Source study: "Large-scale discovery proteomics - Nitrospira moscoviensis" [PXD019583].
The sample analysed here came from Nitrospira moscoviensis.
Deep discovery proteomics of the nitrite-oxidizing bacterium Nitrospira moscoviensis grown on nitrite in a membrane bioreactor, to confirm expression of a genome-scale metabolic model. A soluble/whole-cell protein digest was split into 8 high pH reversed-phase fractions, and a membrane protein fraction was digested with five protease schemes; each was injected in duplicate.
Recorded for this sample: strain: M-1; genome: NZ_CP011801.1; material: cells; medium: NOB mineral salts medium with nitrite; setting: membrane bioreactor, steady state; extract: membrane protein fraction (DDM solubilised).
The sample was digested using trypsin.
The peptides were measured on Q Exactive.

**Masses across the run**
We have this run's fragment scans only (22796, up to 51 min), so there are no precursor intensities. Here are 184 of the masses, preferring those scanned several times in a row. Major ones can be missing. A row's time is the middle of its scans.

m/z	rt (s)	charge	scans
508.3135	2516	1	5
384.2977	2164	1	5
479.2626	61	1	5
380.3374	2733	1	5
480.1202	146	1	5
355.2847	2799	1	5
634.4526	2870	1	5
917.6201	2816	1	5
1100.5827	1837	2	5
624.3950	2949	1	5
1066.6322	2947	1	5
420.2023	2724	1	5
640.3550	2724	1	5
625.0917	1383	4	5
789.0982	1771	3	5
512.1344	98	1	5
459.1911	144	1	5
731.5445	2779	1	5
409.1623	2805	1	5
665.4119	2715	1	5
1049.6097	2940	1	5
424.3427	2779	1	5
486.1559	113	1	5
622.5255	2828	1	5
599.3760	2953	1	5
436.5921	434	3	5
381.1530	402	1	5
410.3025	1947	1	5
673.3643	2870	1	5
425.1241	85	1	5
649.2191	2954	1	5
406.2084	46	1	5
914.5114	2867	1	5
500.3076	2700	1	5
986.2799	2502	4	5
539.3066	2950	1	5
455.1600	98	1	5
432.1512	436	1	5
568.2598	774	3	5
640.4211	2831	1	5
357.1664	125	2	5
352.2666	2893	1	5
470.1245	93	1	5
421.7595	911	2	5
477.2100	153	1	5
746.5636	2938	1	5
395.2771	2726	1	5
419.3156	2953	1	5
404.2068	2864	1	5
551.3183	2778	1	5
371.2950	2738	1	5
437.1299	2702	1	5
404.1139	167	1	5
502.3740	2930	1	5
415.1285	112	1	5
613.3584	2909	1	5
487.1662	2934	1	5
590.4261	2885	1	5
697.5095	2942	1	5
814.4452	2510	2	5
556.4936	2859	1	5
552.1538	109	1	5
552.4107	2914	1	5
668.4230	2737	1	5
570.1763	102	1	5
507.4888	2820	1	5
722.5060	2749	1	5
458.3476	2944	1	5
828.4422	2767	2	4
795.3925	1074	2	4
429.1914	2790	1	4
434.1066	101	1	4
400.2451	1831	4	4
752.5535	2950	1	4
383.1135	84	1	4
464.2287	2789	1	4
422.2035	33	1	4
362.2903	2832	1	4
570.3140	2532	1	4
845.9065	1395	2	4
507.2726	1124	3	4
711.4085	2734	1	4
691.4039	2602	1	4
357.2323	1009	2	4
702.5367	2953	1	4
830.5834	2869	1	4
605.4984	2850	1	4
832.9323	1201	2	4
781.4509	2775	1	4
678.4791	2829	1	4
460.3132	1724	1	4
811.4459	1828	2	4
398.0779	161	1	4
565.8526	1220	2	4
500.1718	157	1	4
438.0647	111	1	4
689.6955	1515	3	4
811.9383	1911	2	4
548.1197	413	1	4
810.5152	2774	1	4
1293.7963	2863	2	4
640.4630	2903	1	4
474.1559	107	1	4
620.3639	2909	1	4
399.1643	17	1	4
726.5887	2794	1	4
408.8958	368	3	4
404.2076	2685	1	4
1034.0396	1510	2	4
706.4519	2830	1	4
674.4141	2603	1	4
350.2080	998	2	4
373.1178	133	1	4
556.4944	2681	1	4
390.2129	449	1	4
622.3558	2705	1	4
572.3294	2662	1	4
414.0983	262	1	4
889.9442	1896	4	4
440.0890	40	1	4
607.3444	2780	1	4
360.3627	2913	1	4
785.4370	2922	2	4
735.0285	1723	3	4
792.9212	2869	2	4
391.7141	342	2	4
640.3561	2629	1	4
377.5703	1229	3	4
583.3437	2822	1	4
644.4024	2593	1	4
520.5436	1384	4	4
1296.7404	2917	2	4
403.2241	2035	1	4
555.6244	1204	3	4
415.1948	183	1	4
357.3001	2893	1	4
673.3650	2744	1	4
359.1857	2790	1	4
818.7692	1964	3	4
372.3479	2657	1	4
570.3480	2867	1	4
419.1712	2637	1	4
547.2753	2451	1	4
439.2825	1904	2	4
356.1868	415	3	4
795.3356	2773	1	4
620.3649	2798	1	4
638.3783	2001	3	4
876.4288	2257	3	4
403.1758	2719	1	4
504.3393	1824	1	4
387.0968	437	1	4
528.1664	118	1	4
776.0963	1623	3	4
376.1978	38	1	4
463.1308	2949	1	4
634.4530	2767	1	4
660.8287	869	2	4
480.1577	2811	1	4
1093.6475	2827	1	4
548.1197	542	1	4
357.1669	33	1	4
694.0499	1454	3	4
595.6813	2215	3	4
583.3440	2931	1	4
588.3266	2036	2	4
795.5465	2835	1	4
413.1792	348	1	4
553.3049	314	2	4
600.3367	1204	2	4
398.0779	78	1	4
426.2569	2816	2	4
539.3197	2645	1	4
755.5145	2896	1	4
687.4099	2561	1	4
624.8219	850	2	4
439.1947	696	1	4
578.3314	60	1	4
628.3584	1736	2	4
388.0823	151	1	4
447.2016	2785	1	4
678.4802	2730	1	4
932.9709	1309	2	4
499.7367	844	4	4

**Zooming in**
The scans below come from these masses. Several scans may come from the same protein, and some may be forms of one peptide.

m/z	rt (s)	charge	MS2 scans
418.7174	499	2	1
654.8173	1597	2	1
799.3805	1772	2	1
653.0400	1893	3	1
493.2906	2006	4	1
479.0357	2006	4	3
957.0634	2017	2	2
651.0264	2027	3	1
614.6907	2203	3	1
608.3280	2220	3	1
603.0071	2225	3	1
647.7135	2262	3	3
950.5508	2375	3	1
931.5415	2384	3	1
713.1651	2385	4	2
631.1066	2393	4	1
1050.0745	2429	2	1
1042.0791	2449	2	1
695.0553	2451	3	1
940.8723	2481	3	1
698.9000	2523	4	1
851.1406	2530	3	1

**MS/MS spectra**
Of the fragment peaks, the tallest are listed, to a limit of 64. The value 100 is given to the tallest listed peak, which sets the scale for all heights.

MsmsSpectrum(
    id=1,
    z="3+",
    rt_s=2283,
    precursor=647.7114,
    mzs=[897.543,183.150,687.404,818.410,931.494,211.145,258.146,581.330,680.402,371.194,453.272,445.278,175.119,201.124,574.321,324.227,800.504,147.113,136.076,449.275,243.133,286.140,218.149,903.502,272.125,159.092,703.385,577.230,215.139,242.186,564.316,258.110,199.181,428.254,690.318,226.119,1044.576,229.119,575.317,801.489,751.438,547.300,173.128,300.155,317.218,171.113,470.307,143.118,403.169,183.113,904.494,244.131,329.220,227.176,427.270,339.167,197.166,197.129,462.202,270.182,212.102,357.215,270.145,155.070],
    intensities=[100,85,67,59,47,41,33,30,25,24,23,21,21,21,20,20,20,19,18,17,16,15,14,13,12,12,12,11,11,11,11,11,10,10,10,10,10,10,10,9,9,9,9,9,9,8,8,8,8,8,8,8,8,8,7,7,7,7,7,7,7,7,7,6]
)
Peak assignments:
ion	m/z
internal-VA-CO	143.118
y1+	147.113
internal-VA	171.113
internal-LP-CO	183.150
internal-LL-CO	199.181
y2-NH3+	201.124
internal-LP	211.145
internal-LE-CO	215.139
y2+	218.149
internal-LL	227.176
internal-DL	229.119
b2+	242.186
internal-LE	243.133
internal-K[Formyl]D-CO	244.131
internal-EQ	258.110
internal-K[Formyl]D	272.125
y3+	317.218
internal-LLP	324.227
b3+	329.220
internal-LEQ	371.194
internal-MK[Formyl]D	403.169
y4-H2O+	427.270
y4-NH3+	428.254
y4+	445.278
y8++	449.275
internal-PILE	453.272
internal-SSMK[Formyl]	462.202
y5+	574.321
internal-PILEQ	581.330
internal-PILEQV	680.402
y6+	687.404
b6+	703.385
b7+	818.410
y8+	897.543
a8+	903.502
b8+	931.494
b9+	1044.576
Sequences that fit: {"KISSMK[Formyl]DLLPILEQVAK": "85%", "anything else": "15%"}

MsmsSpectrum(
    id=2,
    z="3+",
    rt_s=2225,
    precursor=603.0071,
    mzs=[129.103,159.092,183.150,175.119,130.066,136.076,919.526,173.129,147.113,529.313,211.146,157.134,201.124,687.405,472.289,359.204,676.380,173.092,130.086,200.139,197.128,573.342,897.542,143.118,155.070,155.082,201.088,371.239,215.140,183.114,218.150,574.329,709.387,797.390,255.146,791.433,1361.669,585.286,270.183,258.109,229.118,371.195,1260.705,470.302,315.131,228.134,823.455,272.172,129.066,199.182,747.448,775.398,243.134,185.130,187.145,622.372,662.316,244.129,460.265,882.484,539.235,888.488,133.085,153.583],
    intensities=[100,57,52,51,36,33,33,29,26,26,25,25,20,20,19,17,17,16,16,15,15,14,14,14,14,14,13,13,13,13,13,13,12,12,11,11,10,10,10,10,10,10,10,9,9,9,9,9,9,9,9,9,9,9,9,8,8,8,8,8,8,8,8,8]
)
Peak assignments:
ion	m/z
y1-H2O+	129.103
y1-NH3+	130.086
y1+	147.113
a2+	173.129
b2-H2O+	183.114
y2-H2O+	200.139
b2+	201.124
y2+	218.150
y8++	460.265
b6+	662.316
y6+	709.387
b7+	775.398
b8+	888.488
y8+	919.526
y11+	1260.705
Sequences that fit: {"ISSMKDLLPILEQVAK with a sodium ion in place of a proton (+21.982 Da); the site is not settled": "90%"}

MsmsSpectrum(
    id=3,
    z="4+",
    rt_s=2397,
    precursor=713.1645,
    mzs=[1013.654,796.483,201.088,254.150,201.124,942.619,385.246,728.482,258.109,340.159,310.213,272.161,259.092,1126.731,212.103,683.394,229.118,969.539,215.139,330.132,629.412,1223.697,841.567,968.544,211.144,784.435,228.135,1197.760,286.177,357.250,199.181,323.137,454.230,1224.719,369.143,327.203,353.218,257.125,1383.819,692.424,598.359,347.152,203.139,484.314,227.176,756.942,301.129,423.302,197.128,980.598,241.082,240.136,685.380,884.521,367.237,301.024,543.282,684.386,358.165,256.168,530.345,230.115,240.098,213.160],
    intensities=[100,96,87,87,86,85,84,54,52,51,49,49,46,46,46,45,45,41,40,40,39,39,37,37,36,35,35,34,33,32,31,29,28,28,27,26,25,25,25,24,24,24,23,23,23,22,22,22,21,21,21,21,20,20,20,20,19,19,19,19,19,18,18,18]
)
Peak assignments:
ion	m/z
internal-GEA-H2O	240.098
internal-ALA	256.168
internal-GEA	258.109
internal-LAT	286.177
internal-PLV	310.213
internal-AEE	330.132
internal-EEV	358.165
internal-ATLV	385.246
internal-PLVI	423.302
y4+	530.345
y5+	629.412
b6+	683.394
y19+++	685.380
y13++	692.424
y6+	728.482
y14++	756.942
b7+	796.483
y7+	841.567
y8+	942.619
b9+	980.598
y9+	1013.654
y10+	1126.731
y11+	1197.760
y13+	1383.819
Sequences that fit: {"MGK[Carbamidomethyl]PLVIIAEEVEGEALATLVVNKLR": "35%", "[Carbamidomethyl]-MGKPLVIIAEEVEGEALATLVVNKLR": "30%", "anything else": "35%"}
Same sequence; the site is what is uncertain.

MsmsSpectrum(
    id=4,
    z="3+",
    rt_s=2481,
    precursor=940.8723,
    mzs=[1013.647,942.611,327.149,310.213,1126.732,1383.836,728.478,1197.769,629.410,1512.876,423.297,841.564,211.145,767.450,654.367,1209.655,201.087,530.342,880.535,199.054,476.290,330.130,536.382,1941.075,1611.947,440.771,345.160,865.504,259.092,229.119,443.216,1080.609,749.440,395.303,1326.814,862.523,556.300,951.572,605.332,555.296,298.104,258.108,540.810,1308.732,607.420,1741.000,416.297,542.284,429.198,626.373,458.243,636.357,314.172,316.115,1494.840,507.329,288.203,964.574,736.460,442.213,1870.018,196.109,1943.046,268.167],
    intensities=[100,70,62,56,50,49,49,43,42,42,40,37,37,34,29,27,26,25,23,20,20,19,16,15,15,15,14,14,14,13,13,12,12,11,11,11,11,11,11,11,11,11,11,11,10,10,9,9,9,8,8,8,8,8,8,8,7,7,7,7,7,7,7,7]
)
Peak assignments:
ion	m/z
b2-H2O+	199.054
internal-AE	201.087
internal-PL	211.145
internal-EV	229.119
internal-GEA	258.108
internal-EE	259.092
y2+	288.203
internal-EGE-H2O	298.104
internal-PLV	310.213
internal-IAE	314.172
internal-EGE	316.115
b3-H2O+	327.149
internal-AEE	330.130
b3+	345.160
y3+	416.297
internal-PLVI	423.297
internal-AEEV	429.198
b8++	440.771
b4+	442.213
internal-IAEE	443.216
b9++	476.290
y9++	507.329
y4+	530.342
internal-PLVII	536.382
b10++	540.810
b5+	555.296
b11++	605.332
internal-PLVIIA	607.420
a6+	626.373
y5+	629.410
b6-H2O+	636.357
b6+	654.367
y6+	728.478
b7-H2O+	749.440
b7+	767.450
y7+	841.564
b8-H2O+	862.523
b8+	880.535
y8+	942.611
b9+	951.572
y9+	1013.647
b10+	1080.609
y10+	1126.732
y11+	1197.769
b11+	1209.655
b12+	1308.732
y12+	1326.814
y13+	1383.836
y14+	1512.876
y15+	1611.947
y16+	1741.000
y17+	1870.018
y18+	1941.075
Sequences that fit: {"[Formyl]-MGKPLVIIAEEVEGEALATLVVNKLR": "85%", "anything else": "15%"}

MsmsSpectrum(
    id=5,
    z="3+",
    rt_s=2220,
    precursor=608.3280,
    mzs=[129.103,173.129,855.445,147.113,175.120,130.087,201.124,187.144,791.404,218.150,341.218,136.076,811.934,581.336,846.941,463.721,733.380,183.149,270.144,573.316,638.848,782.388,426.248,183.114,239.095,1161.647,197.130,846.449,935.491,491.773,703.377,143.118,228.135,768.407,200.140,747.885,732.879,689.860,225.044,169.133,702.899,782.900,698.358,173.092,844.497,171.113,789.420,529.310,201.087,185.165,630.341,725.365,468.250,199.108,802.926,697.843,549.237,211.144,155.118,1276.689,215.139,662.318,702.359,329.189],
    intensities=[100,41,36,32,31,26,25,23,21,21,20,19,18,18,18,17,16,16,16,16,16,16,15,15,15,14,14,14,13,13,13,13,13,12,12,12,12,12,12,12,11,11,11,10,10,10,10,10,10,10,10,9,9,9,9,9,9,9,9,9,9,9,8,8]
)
Against scan 2, this peptide measures about 15.96 Da heavier. Shared peaks include scan 2's b2+, b6+, y1+ and y2+. Moved by the same mass, divided by the ion's charge: scan 2's y8+ to 935.491, y8++ to 468.250, y11+ to 1276.689.
Peak assignments:
ion	m/z
y1-H2O+	129.103
y1-NH3+	130.087
y1+	147.113
a2+	173.129
b2-H2O+	183.114
y2-H2O+	200.140
b2+	201.124
y2+	218.150
b3-H2O+	270.144
y8++	468.250
y10++	581.336
y11-NH3++	630.341
y11++	638.848
b6+	662.318
b12++	689.860
y12++	702.899
y13++	768.407
y14-H2O++	802.926
y14++	811.934
y15-H2O++	846.449
y15-NH3++	846.941
y15++	855.445
y8+	935.491
y10+	1161.647
y11+	1276.689
Sequences that fit: {"ISSMKDLLPILEQVAK with a calcium ion in place of two protons (+37.947 Da); the site is not settled": "90%"}

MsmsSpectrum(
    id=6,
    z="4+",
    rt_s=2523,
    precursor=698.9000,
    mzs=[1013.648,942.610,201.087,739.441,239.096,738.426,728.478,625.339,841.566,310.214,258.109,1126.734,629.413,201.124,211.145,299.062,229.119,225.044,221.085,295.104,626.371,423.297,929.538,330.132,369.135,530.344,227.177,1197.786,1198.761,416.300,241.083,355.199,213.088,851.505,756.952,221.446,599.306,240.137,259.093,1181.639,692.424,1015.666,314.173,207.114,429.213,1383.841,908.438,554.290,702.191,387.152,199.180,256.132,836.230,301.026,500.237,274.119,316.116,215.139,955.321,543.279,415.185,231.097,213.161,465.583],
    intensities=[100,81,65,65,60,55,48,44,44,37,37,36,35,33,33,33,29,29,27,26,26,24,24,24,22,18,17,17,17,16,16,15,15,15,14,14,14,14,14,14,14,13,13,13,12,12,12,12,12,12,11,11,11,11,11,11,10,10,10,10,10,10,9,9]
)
Relative to scan 4, the neutral mass is about 28.02 Da lighter. Shared peaks include scan 4's y5+, y6+, y7+, y8+, y9+, y10+, y11+ and y13+.
Peak assignments:
ion	m/z
internal-GEA	258.109
internal-PLV	310.214
internal-IAE	314.173
internal-EGE	316.116
internal-AEE	330.132
internal-EGEA	387.152
internal-EVEG	415.185
y3+	416.300
internal-PLVI	423.297
y4+	530.344
b6+	626.371
y5+	629.413
y13++	692.424
y6+	728.478
y14++	756.952
y7+	841.566
y8+	942.610
y9+	1013.648
y10+	1126.734
y11+	1197.786
y13+	1383.841
Sequences that fit: {"MGKPLVIIAEEVEGEALATLVVNKLR": "90%"}

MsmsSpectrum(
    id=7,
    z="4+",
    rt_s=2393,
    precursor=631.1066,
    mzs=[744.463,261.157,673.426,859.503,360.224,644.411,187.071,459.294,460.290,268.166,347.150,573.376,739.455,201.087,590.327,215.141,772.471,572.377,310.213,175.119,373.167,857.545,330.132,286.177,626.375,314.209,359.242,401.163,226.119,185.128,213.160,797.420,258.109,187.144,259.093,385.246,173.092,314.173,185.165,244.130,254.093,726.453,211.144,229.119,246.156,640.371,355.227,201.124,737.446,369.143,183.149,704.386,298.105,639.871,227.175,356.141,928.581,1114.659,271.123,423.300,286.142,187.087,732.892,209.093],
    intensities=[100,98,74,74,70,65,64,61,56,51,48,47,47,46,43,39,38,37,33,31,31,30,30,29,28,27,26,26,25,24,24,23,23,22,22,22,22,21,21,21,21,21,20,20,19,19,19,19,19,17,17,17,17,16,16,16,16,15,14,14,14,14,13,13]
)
Peak assignments:
ion	m/z
y2-NH3+	244.130
internal-GEA	258.109
y2+	261.157
internal-LAT-H2O	268.166
internal-VEG	286.142
internal-LAT	286.177
internal-PLV	310.213
internal-IAE	314.173
internal-TLV	314.209
y3+	360.224
internal-ATLV	385.246
internal-PLVI	423.300
y4+	459.294
y5+	572.377
b11++	590.327
b12++	639.871
b12++ isotope	640.371
y6+	673.426
b13++	704.386
y7-H2O+	726.453
b14++	732.892
b7-H2O+	737.446
y7+	744.463
b15++	797.420
y8+	857.545
y9+	928.581
y11+	1114.659
Sequences that fit: {"M[Oxidation]GKPLVIIAEE[Dehydrated]VEGEALATLVVNK": "35%", "M[Oxidation]GKPLVIIAE[Dehydrated]EVEGEALATLVVNK": "35%", "anything else": "30%"}
Same sequence; the site is what is uncertain.

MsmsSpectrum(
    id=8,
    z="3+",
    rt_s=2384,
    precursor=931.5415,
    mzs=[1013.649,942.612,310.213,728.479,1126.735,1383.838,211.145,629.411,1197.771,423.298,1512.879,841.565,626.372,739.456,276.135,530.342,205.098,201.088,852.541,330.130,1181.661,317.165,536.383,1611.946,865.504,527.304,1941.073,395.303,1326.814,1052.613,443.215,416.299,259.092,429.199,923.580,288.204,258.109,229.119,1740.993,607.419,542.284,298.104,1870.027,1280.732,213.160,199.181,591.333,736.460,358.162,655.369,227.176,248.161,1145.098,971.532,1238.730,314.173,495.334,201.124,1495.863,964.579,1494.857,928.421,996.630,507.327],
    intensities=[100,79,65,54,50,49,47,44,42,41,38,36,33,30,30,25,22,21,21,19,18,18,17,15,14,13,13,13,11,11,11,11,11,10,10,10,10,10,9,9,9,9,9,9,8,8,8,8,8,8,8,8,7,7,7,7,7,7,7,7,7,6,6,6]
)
The same neutral mass as scan 6, in a different charge state, but 2 min earlier. The peaks in common include that scan's y5+, y6+, y7+, y8+, y9+, y10+, y11+ and y13+.
Peak assignments:
ion	m/z
internal-II-CO	199.181
internal-AE	201.088
internal-EV-CO	201.124
internal-PL	211.145
internal-LV	213.160
internal-II	227.176
internal-EV	229.119
internal-GEA	258.109
internal-EE	259.092
y2+	288.204
internal-PLV	310.213
internal-IAE	314.173
b3+	317.165
internal-AEE	330.130
internal-EEV	358.162
y3+	416.299
internal-PLVI	423.298
internal-AEEV	429.199
internal-IAEE	443.215
y9++	507.327
b5+	527.304
y4+	530.342
internal-PLVII	536.383
b11++	591.333
internal-PLVIIA	607.419
b6+	626.372
y5+	629.411
y6+	728.479
b7+	739.456
y7+	841.565
b8+	852.541
b9+	923.580
y8+	942.612
y9-NH3+	996.630
y9+	1013.649
b10+	1052.613
y10+	1126.735
b11+	1181.661
y11+	1197.771
y23++	1238.730
b12+	1280.732
y12+	1326.814
y13+	1383.838
y14-H2O+	1494.857
y14-NH3+	1495.863
y14+	1512.879
y15+	1611.946
y16+	1740.993
y17+	1870.027
y18+	1941.073
Sequences that fit: {"MGKPLVIIAEEVEGEALATLVVNKLR": "99%"}

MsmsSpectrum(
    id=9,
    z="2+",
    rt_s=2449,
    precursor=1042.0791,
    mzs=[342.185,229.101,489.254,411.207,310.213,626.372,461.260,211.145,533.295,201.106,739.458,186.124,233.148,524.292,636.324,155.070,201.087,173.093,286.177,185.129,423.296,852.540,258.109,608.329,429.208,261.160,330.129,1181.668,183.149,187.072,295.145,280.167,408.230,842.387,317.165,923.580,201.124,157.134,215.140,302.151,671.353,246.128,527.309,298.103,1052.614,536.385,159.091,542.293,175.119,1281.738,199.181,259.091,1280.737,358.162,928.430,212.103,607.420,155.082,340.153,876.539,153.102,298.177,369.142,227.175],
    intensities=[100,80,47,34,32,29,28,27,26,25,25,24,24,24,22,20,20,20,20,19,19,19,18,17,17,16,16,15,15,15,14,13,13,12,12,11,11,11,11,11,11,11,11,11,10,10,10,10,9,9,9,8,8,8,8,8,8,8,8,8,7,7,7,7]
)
Against scan 8, the neutral mass is about 709.46 Da lighter. Shared peaks include scan 8's b5+, b6+, b7+, b8+, b9+, b10+, b11+ and b12+. Shifted by that mass: scan 8's y8+ to 233.148 (y2+ here).
Peak assignments:
ion	m/z
y2-H2O+	215.140
y2+	233.148
y3-H2O+	286.177
b3+	317.165
b5+	527.309
b6+	626.372
b7+	739.458
b8+	852.540
b9+	923.580
b10+	1052.614
b11+	1181.668
b12+	1280.737
b12+ isotope	1281.738
Sequences that fit: {"MGKPLVIIAEEVEGEALATL": "99%"}

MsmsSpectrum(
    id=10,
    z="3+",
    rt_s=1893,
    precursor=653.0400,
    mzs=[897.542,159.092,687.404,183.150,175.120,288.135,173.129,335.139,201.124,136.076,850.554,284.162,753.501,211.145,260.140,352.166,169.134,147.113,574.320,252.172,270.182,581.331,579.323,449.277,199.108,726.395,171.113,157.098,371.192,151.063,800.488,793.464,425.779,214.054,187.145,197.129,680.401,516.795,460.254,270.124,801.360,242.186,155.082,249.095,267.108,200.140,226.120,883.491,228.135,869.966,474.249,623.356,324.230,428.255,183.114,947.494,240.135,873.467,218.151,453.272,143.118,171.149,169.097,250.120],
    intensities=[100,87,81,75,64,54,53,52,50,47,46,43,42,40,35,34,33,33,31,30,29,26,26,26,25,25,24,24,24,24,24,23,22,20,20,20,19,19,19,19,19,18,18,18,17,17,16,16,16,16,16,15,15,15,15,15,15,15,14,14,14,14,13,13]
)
Relative to scan 1, the neutral mass is about 15.99 Da heavier. The peaks in common include that scan's y1+, y2+, y5+, y6+, y8+ and y8++. Moved by the same mass: that scan's b8+ to 947.494.
Peak assignments:
ion	m/z
y1+	147.113
b1+	157.098
y2-H2O+	200.140
y2-NH3+	201.124
y2+	218.151
a2+	242.186
b2-H2O+	252.172
b2+	270.182
internal-LLP	324.230
internal-LEQ	371.192
y4-NH3+	428.255
y8++	449.277
internal-PILE	453.272
b8++	474.249
y5+	574.320
internal-PILEQ	581.331
internal-PILEQV	680.401
y6+	687.404
y7+	800.488
b8-CH4SO+	883.491
y8+	897.542
b8+	947.494
Sequences that fit: {"[Formyl]-KISSM[Oxidation]KDLLPILEQVAK": "85%", "anything else": "15%"}

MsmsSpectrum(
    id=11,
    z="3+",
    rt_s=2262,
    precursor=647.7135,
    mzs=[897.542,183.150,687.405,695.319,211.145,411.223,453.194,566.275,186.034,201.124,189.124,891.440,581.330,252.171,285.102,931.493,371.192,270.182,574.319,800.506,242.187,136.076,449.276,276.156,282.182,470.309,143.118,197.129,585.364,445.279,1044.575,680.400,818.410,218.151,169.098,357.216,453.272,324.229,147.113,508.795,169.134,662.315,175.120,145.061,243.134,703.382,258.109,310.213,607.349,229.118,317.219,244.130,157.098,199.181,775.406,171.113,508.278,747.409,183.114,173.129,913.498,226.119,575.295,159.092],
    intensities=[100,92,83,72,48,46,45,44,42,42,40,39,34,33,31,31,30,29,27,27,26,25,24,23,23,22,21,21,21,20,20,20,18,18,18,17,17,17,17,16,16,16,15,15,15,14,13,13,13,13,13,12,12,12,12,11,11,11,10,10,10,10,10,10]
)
The same precursor as scan 1 and at about the same time. A modification may sit on another residue here, which would move the fragments between the two sites. The peaks in common include scan 1's y1+, y2+, y3+, y4+, y5+, y6+, y8+ and y8++.
Peak assignments:
ion	m/z
y1+	147.113
b1+	157.098
y2-NH3+	201.124
y2+	218.151
a2+	242.187
b2-H2O+	252.171
b2+	270.182
y3+	317.219
internal-LLP	324.229
b3+	357.216
internal-LEQ	371.192
y4+	445.279
y8++	449.276
internal-PILE	453.272
y5+	574.319
internal-PILEQ	581.330
internal-PILEQV	680.400
y6+	687.405
b6+	703.382
b7+	818.410
y8+	897.542
b8+	931.493
b9+	1044.575
Sequences that fit: {"[Formyl]-KISSMKDLLPILEQVAK": "85%", "anything else": "15%"}

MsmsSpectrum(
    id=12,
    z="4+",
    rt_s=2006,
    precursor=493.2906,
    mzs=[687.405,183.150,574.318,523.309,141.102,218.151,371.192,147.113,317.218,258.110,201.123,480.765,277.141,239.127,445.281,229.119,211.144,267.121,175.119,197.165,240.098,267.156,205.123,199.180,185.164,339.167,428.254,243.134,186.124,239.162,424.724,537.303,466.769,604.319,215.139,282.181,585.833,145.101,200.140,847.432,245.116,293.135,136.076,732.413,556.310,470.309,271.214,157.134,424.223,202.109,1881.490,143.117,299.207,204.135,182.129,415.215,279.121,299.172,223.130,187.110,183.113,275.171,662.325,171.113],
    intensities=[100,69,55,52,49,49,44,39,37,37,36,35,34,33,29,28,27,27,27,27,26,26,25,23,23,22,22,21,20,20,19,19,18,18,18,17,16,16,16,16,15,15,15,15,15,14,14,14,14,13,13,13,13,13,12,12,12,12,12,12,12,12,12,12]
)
Relative to scan 11, the neutral mass is about 29.01 Da heavier. Recurring here: that scan's y1+, y2+, y3+, y4+, y5+ and y6+. Moved by the same mass: that scan's b6+ to 732.413, b7+ to 847.432.
Peak assignments:
ion	m/z
b2-H2O++	141.102
internal-VA-CO	143.117
y1+	147.113
internal-VA	171.113
internal-LP-CO	183.150
b1+	186.124
y2-H2O+	200.140
y2-NH3+	201.123
internal-LP	211.144
internal-LE-CO	215.139
y2+	218.151
internal-DL	229.119
internal-EQ-H2O	240.098
internal-LE	243.134
internal-EQ	258.110
a2+	271.214
b2-NH3+	282.181
internal-QVA	299.172
b2+	299.207
y3+	317.218
internal-LEQ	371.192
b7-H2O++	415.215
b7++	424.223
y4-NH3+	428.254
y4+	445.281
b8++	480.765
b9++	537.303
y5-H2O+	556.310
y5+	574.318
b10++	585.833
b5+	604.319
y6+	687.405
b6+	732.413
b7+	847.432
Sequences that fit: {"[Carbamidomethyl]-KISSMKDLLPILEQVAK": "65%", "K[Carbamidomethyl]ISSMKDLLPILEQVAK": "20%"}
Same sequence; the site is what is uncertain.

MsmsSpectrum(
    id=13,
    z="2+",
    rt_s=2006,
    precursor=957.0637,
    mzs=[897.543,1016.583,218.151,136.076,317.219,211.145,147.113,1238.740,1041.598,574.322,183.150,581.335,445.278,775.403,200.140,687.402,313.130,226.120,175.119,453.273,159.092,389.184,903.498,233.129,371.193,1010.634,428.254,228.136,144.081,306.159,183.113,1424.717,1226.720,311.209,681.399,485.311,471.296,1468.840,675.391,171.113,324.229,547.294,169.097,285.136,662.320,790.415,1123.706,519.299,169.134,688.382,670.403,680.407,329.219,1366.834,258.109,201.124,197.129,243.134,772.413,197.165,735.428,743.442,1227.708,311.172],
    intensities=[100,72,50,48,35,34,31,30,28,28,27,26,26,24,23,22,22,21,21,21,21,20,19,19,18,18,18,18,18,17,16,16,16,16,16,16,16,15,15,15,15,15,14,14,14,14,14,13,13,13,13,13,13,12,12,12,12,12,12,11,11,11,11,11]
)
Relative to scan 1, this peptide measures about 28.00 Da lighter. Shared peaks include scan 1's b3+, y1+, y2+, y3+, y4+, y5+, y6+ and y8+. Shifted by that mass: that scan's b6+ to 675.391, b7+ to 790.415, b8+ to 903.498, b9+ to 1016.583.
Peak assignments:
ion	m/z
y1+	147.113
internal-VA	171.113
internal-LP-CO	183.150
y2-H2O+	200.140
y2-NH3+	201.124
internal-LP	211.145
y2+	218.151
internal-QV	228.136
internal-LE	243.134
internal-EQ	258.109
b3-H2O+	311.209
y3+	317.219
internal-LLP	324.229
b3+	329.219
internal-LEQ	371.193
y4-NH3+	428.254
y4+	445.278
internal-PILE	453.273
a5+	519.299
b5+	547.294
y5+	574.322
internal-PILEQ	581.335
b12++	670.403
b6+	675.391
y6+	687.402
b7+	790.415
y8+	897.543
b8+	903.498
y9+	1010.634
b9+	1016.583
y10+	1123.706
b11+	1226.720
y11+	1238.740
y12+	1366.834
b13+	1468.840
Sequences that fit: {"KISSMKDLLPILEQVAK": "99%"}

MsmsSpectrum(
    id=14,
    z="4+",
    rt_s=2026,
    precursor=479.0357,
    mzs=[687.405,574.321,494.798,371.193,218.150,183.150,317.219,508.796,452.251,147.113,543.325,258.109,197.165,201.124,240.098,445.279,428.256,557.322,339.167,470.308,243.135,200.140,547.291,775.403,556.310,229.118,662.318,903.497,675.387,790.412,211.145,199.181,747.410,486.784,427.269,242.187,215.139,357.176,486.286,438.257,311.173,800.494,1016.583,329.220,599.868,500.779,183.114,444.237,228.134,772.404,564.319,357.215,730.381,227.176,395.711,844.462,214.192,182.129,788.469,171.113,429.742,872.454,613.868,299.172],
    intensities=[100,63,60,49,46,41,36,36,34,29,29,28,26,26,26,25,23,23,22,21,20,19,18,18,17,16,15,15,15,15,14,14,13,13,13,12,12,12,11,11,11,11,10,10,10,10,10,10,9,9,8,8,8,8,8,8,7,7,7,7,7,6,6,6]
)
The same neutral mass as scan 13, at another charge and at about the same time. Recurring here: that scan's b8+, b9+, y1+, y2+, y3+, y4+, y5+ and y6+.
Peak assignments:
ion	m/z
y1+	147.113
internal-VA	171.113
internal-LP-CO	183.150
internal-LL-CO	199.181
y2-H2O+	200.140
y2-NH3+	201.124
internal-LP	211.145
a2+	214.192
internal-LE-CO	215.139
y2+	218.150
internal-LL	227.176
internal-QV	228.134
internal-DL	229.118
internal-EQ-H2O	240.098
b2+	242.187
internal-LE	243.135
internal-EQ	258.109
internal-QVA	299.172
y3+	317.219
b3+	329.220
internal-EQV-H2O	339.167
internal-EQV	357.176
internal-KDL	357.215
internal-LEQ	371.193
b7++	395.711
y4-H2O+	427.269
y4-NH3+	428.256
y4+	445.279
b8++	452.251
b9++	508.796
b5+	547.291
y5-H2O+	556.310
b10++	557.322
y5+	574.321
b11++	613.868
b6+	675.387
y6+	687.405
b7-H2O+	772.404
b7+	790.412
y7+	800.494
b8+	903.497
b9+	1016.583
Sequences that fit: {"KISSMKDLLPILEQVAK": "99%"}

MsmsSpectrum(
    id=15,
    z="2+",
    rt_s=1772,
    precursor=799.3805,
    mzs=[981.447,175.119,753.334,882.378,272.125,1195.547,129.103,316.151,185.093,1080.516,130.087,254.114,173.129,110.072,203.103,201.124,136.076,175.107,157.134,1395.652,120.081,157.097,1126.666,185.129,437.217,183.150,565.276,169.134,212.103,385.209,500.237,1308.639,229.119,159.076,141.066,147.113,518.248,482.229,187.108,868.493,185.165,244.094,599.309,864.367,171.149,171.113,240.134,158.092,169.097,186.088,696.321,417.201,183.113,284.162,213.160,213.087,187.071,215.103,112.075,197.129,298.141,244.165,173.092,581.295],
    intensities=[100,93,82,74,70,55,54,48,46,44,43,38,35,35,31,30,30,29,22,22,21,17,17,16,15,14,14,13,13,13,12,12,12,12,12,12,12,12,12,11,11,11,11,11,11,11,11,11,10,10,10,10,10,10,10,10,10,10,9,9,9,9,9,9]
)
Peak assignments:
ion	m/z
immonium F	120.081
y1-NH3+	158.092
internal-EG-CO	159.076
internal-SL-CO	173.129
a2+	175.107
y1+	175.119
internal-SL-H2O	183.113
b2-H2O+	185.093
internal-EG	187.071
internal-DV-CO	187.108
internal-SL	201.124
b2+	203.103
internal-DV	215.103
internal-LD	229.119
b3-H2O+	272.125
internal-SLD-H2O	298.141
internal-SLD	316.151
b4-H2O+	385.209
internal-TSLD	417.201
y3+	437.217
y8-H2O++	482.229
b5-H2O+	500.237
b5+	518.248
y4+	565.276
b6-H2O+	599.309
y5+	696.321
y6+	753.334
y7-H2O+	864.367
y7+	882.378
y8+	981.447
y9+	1080.516
y10+	1195.547
b12+	1308.639
y12+	1395.652
Sequences that fit: {"TTSLDVVEGMQFDR": "99%"}

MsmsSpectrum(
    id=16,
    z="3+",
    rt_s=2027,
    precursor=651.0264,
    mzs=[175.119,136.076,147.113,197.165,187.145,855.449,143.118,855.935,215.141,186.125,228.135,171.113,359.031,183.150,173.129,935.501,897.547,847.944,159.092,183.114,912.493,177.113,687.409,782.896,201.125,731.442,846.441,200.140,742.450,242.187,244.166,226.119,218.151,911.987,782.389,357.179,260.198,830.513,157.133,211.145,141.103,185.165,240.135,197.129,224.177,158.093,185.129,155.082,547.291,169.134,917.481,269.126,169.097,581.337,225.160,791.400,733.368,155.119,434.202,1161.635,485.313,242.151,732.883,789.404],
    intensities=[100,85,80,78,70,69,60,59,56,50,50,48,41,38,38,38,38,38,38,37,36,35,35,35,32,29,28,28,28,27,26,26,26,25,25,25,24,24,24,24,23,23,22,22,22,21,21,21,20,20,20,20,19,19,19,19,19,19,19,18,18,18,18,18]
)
Peak assignments:
ion	m/z
y1+	147.113
y2-H2O+	200.140
y2-NH3+	201.125
y2+	218.151
b2-H2O+	224.177
b2-NH3+	225.160
b2+	242.187
b5+	547.291
y10++	581.337
y15-H2O++	846.441
y15++	855.449
y16++	911.987
y16++ isotope	912.493
y8-H2O+	917.481
y8+	935.501
y10+	1161.635
Sequences that fit: {"KISSMKDLLPILEQVAK, carrying a calcium ion in place of two protons (+37.947 Da) at an undetermined site": "40%", "anything else": "60%"}

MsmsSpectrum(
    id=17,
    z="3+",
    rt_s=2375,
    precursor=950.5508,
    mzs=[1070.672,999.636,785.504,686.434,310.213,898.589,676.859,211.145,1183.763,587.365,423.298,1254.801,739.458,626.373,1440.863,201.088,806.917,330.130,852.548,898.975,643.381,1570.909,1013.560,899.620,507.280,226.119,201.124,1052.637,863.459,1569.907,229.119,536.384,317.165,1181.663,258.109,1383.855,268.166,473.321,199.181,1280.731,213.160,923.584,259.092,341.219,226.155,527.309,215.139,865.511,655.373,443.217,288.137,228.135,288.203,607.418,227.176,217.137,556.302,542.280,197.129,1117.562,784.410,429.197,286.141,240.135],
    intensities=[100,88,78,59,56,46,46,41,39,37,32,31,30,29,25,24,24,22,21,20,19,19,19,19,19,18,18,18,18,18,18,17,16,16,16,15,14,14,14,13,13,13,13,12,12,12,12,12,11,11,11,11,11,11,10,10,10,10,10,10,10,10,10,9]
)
Relative to scan 8, this peptide measures about 57.03 Da heavier. Recurring here: scan 8's b6+, b7+, b8+, b9+, b10+, b11+, b12+ and y2+. Shifted by that mass: scan 8's y3+ to 473.321, y4+ to 587.365, y5+ to 686.434, y6+ to 785.504, y7+ to 898.589.
Peak assignments:
ion	m/z
internal-TL-H2O	197.129
internal-II-CO	199.181
internal-AE	201.088
internal-EV-CO	201.124
internal-PL	211.145
internal-LV	213.160
internal-TL	215.139
internal-KP	226.155
internal-II	227.176
internal-EV	229.119
internal-GEA	258.109
internal-EE	259.092
internal-VEG	286.141
y2+	288.203
internal-PLV	310.213
b3+	317.165
internal-AEE	330.130
internal-PLVI	423.298
internal-AEEV	429.197
internal-IAEE	443.217
y3+	473.321
b5+	527.309
internal-PLVII	536.384
y4+	587.365
internal-PLVIIA	607.418
b6+	626.373
y5+	686.434
b7+	739.458
y6+	785.504
b8+	852.548
y7+	898.589
b9+	923.584
y8+	999.636
b10+	1052.637
y9+	1070.672
b11+	1181.663
y10+	1183.763
y11+	1254.801
b12+	1280.731
y12+	1383.855
y13+	1440.863
y14+	1569.907
y14+ isotope	1570.909
Sequences that fit: {"MGKPLVIIAEEVEGEALATLVVNK[Carbamidomethyl]LR": "90%"}

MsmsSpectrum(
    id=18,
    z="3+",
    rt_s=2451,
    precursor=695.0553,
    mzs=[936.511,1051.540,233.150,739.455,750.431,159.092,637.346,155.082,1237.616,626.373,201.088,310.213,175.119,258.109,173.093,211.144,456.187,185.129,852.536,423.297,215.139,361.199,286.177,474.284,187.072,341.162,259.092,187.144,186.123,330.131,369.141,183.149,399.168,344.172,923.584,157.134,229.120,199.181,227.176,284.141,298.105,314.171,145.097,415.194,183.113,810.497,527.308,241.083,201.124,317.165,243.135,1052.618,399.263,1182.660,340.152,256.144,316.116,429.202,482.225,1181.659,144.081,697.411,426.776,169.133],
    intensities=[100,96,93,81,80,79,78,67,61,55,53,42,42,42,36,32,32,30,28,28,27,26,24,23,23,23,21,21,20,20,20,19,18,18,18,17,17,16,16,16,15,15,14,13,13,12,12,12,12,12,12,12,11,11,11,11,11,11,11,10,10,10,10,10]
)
Same neutral mass as scan 9, in a different charge state and at about the same time. Shared peaks include scan 9's b5+, b6+, b7+, b8+, b9+, b10+, b11+ and y2+.
Peak assignments:
ion	m/z
y2-H2O+	215.139
y2+	233.150
internal-GEA	258.109
y3-H2O+	286.177
internal-EGE-H2O	298.105
internal-PLV	310.213
internal-IAE	314.171
internal-EGE	316.116
b3+	317.165
internal-AEE	330.131
y4-H2O+	399.263
internal-PLVI	423.297
b8++	426.776
internal-AEEV	429.202
b5+	527.308
b6+	626.373
b7+	739.455
b8+	852.536
b9+	923.584
b10+	1052.618
b11+	1181.659
b11+ isotope	1182.660
Sequences that fit: {"MGKPLVIIAEEVEGEALATL": "90%"}

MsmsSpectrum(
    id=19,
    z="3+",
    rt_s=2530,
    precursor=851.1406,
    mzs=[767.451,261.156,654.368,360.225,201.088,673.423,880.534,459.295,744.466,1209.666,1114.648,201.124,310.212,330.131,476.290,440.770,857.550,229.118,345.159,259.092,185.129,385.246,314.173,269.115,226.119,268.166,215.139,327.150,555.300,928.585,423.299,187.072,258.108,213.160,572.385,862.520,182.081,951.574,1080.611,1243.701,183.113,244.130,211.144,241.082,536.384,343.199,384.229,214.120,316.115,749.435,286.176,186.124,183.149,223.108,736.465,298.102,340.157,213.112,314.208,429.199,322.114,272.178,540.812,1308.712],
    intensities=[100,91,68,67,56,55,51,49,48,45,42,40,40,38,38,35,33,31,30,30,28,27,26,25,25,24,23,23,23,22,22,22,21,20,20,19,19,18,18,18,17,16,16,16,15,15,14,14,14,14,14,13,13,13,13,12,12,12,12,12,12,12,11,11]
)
Relative to scan 4, the neutral mass is about 269.20 Da lighter. Shared peaks include scan 4's b8+, b8++, b9+, b9++, b10+, b10++, b11+ and b12+. Shifted by that mass: scan 4's y5+ to 360.225 (y3+ here), y6+ to 459.295 (y4+ here), y8+ to 673.423 (y6+ here), y9+ to 744.466 (y7+ here), y10+ to 857.550 (y8+ here).
Peak assignments:
ion	m/z
internal-PL-CO	183.149
internal-IA	185.129
internal-GK	186.124
internal-EG	187.072
internal-AE	201.088
internal-EV-CO	201.124
internal-PL	211.144
internal-LV	213.160
internal-VN	214.120
internal-TL	215.139
internal-EV	229.118
internal-EE-H2O	241.082
y2-NH3+	244.130
internal-GEA	258.108
internal-EE	259.092
y2+	261.156
internal-LAT-H2O	268.166
internal-LAT	286.176
internal-EGE-H2O	298.102
internal-PLV	310.212
internal-IAE	314.173
internal-TLV	314.208
internal-EGE	316.115
b3-H2O+	327.150
internal-AEE	330.131
y3-NH3+	343.199
b3+	345.159
y3+	360.225
b7++	384.229
internal-ATLV	385.246
internal-PLVI	423.299
internal-AEEV	429.199
b8++	440.770
y4+	459.295
b9++	476.290
internal-PLVII	536.384
b10++	540.812
b5+	555.300
y5+	572.385
b6+	654.368
y6+	673.423
y7+	744.466
b7-H2O+	749.435
b7+	767.451
y8+	857.550
b8-H2O+	862.520
b8+	880.534
y9+	928.585
b9+	951.574
b10+	1080.611
y11+	1114.648
b11+	1209.666
y12+	1243.701
b12+	1308.712
Sequences that fit: {"[Formyl]-MGKPLVIIAEEVEGEALATLVVNK": "55%", "anything else": "45%"}

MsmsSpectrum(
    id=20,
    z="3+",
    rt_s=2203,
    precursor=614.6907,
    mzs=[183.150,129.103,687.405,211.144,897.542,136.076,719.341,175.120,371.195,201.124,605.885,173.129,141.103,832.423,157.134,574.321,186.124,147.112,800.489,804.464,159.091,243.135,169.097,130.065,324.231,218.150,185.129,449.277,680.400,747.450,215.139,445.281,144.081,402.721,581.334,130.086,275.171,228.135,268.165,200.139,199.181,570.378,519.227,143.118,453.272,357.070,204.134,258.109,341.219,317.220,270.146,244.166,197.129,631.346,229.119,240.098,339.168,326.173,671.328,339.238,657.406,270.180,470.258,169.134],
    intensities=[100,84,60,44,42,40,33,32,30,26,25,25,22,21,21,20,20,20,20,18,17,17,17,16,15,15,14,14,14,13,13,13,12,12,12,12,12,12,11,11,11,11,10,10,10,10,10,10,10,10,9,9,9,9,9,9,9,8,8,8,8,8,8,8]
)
Peak assignments:
ion	m/z
y1-H2O+	129.103
y1-NH3+	130.086
y1+	147.112
a2+	173.129
y2-H2O+	200.139
b2+	201.124
y2+	218.150
b3-H2O+	270.146
y3+	317.220
internal-LLP	324.231
internal-LEQ	371.195
y4+	445.281
y8++	449.277
internal-PILE	453.272
internal-SMK[Carbamidomethyl]D	519.227
y5+	574.321
internal-PILEQ	581.334
internal-PILEQV	680.400
y6+	687.405
b6+	719.341
y7+	800.489
b7+	832.423
y8+	897.542
Sequences that fit: {"ISSMK[Carbamidomethyl]DLLPILEQVAK": "45%", "ISSMKD[Carbamidomethyl]LLPILEQVAK": "15%", "ISSM[Carbamidomethyl]KDLLPILEQVAK": "5%", "[Carbamidomethyl]-ISSMKDLLPILEQVAK": "5%", "anything else": "30%"}
Same sequence; the site is what is uncertain.

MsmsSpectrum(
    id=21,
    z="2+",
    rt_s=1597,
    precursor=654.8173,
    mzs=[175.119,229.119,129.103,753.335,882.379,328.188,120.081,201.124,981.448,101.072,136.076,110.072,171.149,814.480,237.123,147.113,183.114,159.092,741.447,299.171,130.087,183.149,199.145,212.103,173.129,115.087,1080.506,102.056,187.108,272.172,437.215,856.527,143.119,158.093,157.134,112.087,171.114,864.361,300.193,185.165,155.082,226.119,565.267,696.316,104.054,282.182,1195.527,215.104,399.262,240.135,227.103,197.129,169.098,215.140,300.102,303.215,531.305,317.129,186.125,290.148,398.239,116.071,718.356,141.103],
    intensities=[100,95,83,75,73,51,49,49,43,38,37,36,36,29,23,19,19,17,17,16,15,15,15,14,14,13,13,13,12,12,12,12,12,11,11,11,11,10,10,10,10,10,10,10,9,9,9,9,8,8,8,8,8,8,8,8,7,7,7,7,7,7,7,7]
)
Relative to scan 15, the neutral mass is about 289.13 Da lighter. The peaks in common include that scan's y1+, y3+, y4+, y5+, y6+, y7+, y8+ and y9+. Moved by the same mass: that scan's b5+ to 229.119 (b2+ here).
Peak assignments:
ion	m/z
immonium Q	101.072
immonium E	102.056
immonium M	104.054
immonium R-NH3	112.087
immonium F	120.081
y1-NH3+	158.093
internal-VV-CO	171.149
y1+	175.119
internal-DV-CO	187.108
internal-VV	199.145
a2+	201.124
internal-DV	215.104
b2+	229.119
y2+	290.148
a3+	300.193
internal-GMQ	317.129
b3+	328.188
y3+	437.215
y4+	565.267
y5+	696.316
y6+	753.335
y7-H2O+	864.361
y7+	882.379
y8+	981.448
y9+	1080.506
Sequences that fit: {"LDVVEGMQFDR": "99%"}

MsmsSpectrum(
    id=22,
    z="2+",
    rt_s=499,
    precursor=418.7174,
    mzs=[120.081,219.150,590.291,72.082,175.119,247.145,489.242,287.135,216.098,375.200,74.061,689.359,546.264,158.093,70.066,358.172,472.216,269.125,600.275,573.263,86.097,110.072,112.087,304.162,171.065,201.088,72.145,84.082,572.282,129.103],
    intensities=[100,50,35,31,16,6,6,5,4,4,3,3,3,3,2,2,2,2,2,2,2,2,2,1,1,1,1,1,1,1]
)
Peak assignments:
ion	m/z
immonium V	72.082
immonium T	74.061
immonium R-NH3	112.087
immonium F	120.081
y1-NH3+	158.093
y1+	175.119
internal-AE	201.088
internal-TN	216.098
a2+	219.150
b2+	247.145
y2-NH3+	287.135
y2+	304.162
y3-NH3+	358.172
y3+	375.200
y4-NH3+	472.216
y4+	489.242
y5-H2O+	572.282
y5-NH3+	573.263
y5+	590.291
y6+	689.359
Sequences that fit: {"FVTNAER": "99%"}

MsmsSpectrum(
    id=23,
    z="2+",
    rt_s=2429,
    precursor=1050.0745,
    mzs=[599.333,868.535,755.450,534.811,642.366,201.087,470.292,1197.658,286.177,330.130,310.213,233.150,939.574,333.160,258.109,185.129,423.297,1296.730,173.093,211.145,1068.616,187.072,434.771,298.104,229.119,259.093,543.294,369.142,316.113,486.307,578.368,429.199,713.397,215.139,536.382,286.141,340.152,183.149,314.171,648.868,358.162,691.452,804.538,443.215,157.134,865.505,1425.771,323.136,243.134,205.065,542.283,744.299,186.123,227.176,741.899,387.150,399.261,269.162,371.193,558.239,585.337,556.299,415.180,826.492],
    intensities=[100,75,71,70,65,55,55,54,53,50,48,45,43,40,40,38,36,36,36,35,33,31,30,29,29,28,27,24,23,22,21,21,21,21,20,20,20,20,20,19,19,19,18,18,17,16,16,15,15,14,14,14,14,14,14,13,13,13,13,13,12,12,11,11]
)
Compared with scan 18, the neutral mass is about 15.99 Da heavier. The peaks in common include that scan's y2+. Shifted by that mass: that scan's b3+ to 333.160, b5+ to 543.294, b6+ to 642.366, b7+ to 755.450, b8+ to 868.535.
Peak assignments:
ion	m/z
internal-IA-CO	157.134
internal-AT	173.093
internal-PL-CO	183.149
internal-IA	185.129
internal-GK	186.123
internal-EG	187.072
internal-AE	201.087
b2+	205.065
internal-PL	211.145
y2-H2O+	215.139
internal-II	227.176
internal-EV	229.119
y2+	233.150
internal-GEA	258.109
internal-EE	259.093
b3-CH4SO+	269.162
internal-VEG	286.141
y3-H2O+	286.177
internal-EGE-H2O	298.104
internal-PLV	310.213
internal-IAE	314.171
internal-EGE	316.113
internal-AEE	330.130
b3+	333.160
internal-EEV-H2O	340.152
internal-EEV	358.162
internal-GEAL	371.193
internal-EGEA	387.150
y4-H2O+	399.261
internal-EVEG	415.180
internal-PLVI	423.297
internal-AEEV	429.199
internal-IAEE	443.215
b10++	534.811
internal-PLVII	536.382
b5+	543.294
b6-CH4SO+	578.368
b11++	599.333
b6+	642.366
b12++	648.868
b7-CH4SO+	691.452
b14++	741.899
b7+	755.450
b8-CH4SO+	804.538
b8+	868.535
b9+	939.574
b10+	1068.616
b11+	1197.658
b12+	1296.730
b13+	1425.771
Sequences that fit: {"M[Oxidation]GKPLVIIAEEVEGEALATL": "99%"}

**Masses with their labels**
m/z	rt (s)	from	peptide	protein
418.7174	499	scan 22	FVTNAER	groEL
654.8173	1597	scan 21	LDVVEGMQFDR	groEL
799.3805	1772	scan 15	TTSLDVVEGMQFDR	groEL
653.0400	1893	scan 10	[Formyl]-KISSM[Oxidation]KDLLPILEQVAK	groEL
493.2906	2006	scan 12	[Carbamidomethyl]-KISSMKDLLPILEQVAK (site uncertain)	groEL
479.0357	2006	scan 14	KISSMKDLLPILEQVAK	groEL
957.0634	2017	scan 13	KISSMKDLLPILEQVAK	groEL
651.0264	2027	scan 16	KISSMKDLLPILEQVAK with a calcium ion in place of two protons (+37.947 Da) (unlocalised) (only a guess)	groEL, if the peptide is right
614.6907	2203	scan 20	ISSMK[Carbamidomethyl]DLLPILEQVAK (only a guess)	groEL, if the peptide is right
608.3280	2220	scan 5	ISSMKDLLPILEQVAK plus a calcium ion in place of two protons (+37.947 Da), site not determined	groEL
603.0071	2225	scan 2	ISSMKDLLPILEQVAK with a sodium ion in place of a proton (+21.982 Da) (unlocalised)	groEL
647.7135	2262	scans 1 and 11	[Formyl]-KISSMKDLLPILEQVAK	groEL
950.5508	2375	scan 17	MGKPLVIIAEEVEGEALATLVVNK[Carbamidomethyl]LR	groEL
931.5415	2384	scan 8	MGKPLVIIAEEVEGEALATLVVNKLR	groEL
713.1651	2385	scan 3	MGK[Carbamidomethyl]PLVIIAEEVEGEALATLVVNKLR (only a guess)	groEL, if the peptide is right
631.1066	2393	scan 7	M[Oxidation]GKPLVIIAEE[Dehydrated]VEGEALATLVVNK (only a guess)	groEL, if the peptide is right
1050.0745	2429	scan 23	M[Oxidation]GKPLVIIAEEVEGEALATL	groEL
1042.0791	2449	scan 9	MGKPLVIIAEEVEGEALATL	groEL
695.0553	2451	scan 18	MGKPLVIIAEEVEGEALATL	groEL
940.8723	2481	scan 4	[Formyl]-MGKPLVIIAEEVEGEALATLVVNKLR	groEL
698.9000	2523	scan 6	MGKPLVIIAEEVEGEALATLVVNKLR	groEL
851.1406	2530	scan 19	[Formyl]-MGKPLVIIAEEVEGEALATLVVNK (uncertain)	groEL, if the peptide is right

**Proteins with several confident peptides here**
- Scans 1, 2, 4, 5, 6, 8, 9, 10, 11, 12, 13, 14, 15, 17, 18, 21, 22 and 23: 7 peptides of Chaperonin GroEL (groEL, A0A0K2G9S5). These scans cover residues 183-196, 203-209 and 225-267 of its 545 residues. Scans 3, 7, 16, 19 and 20 may belong here too.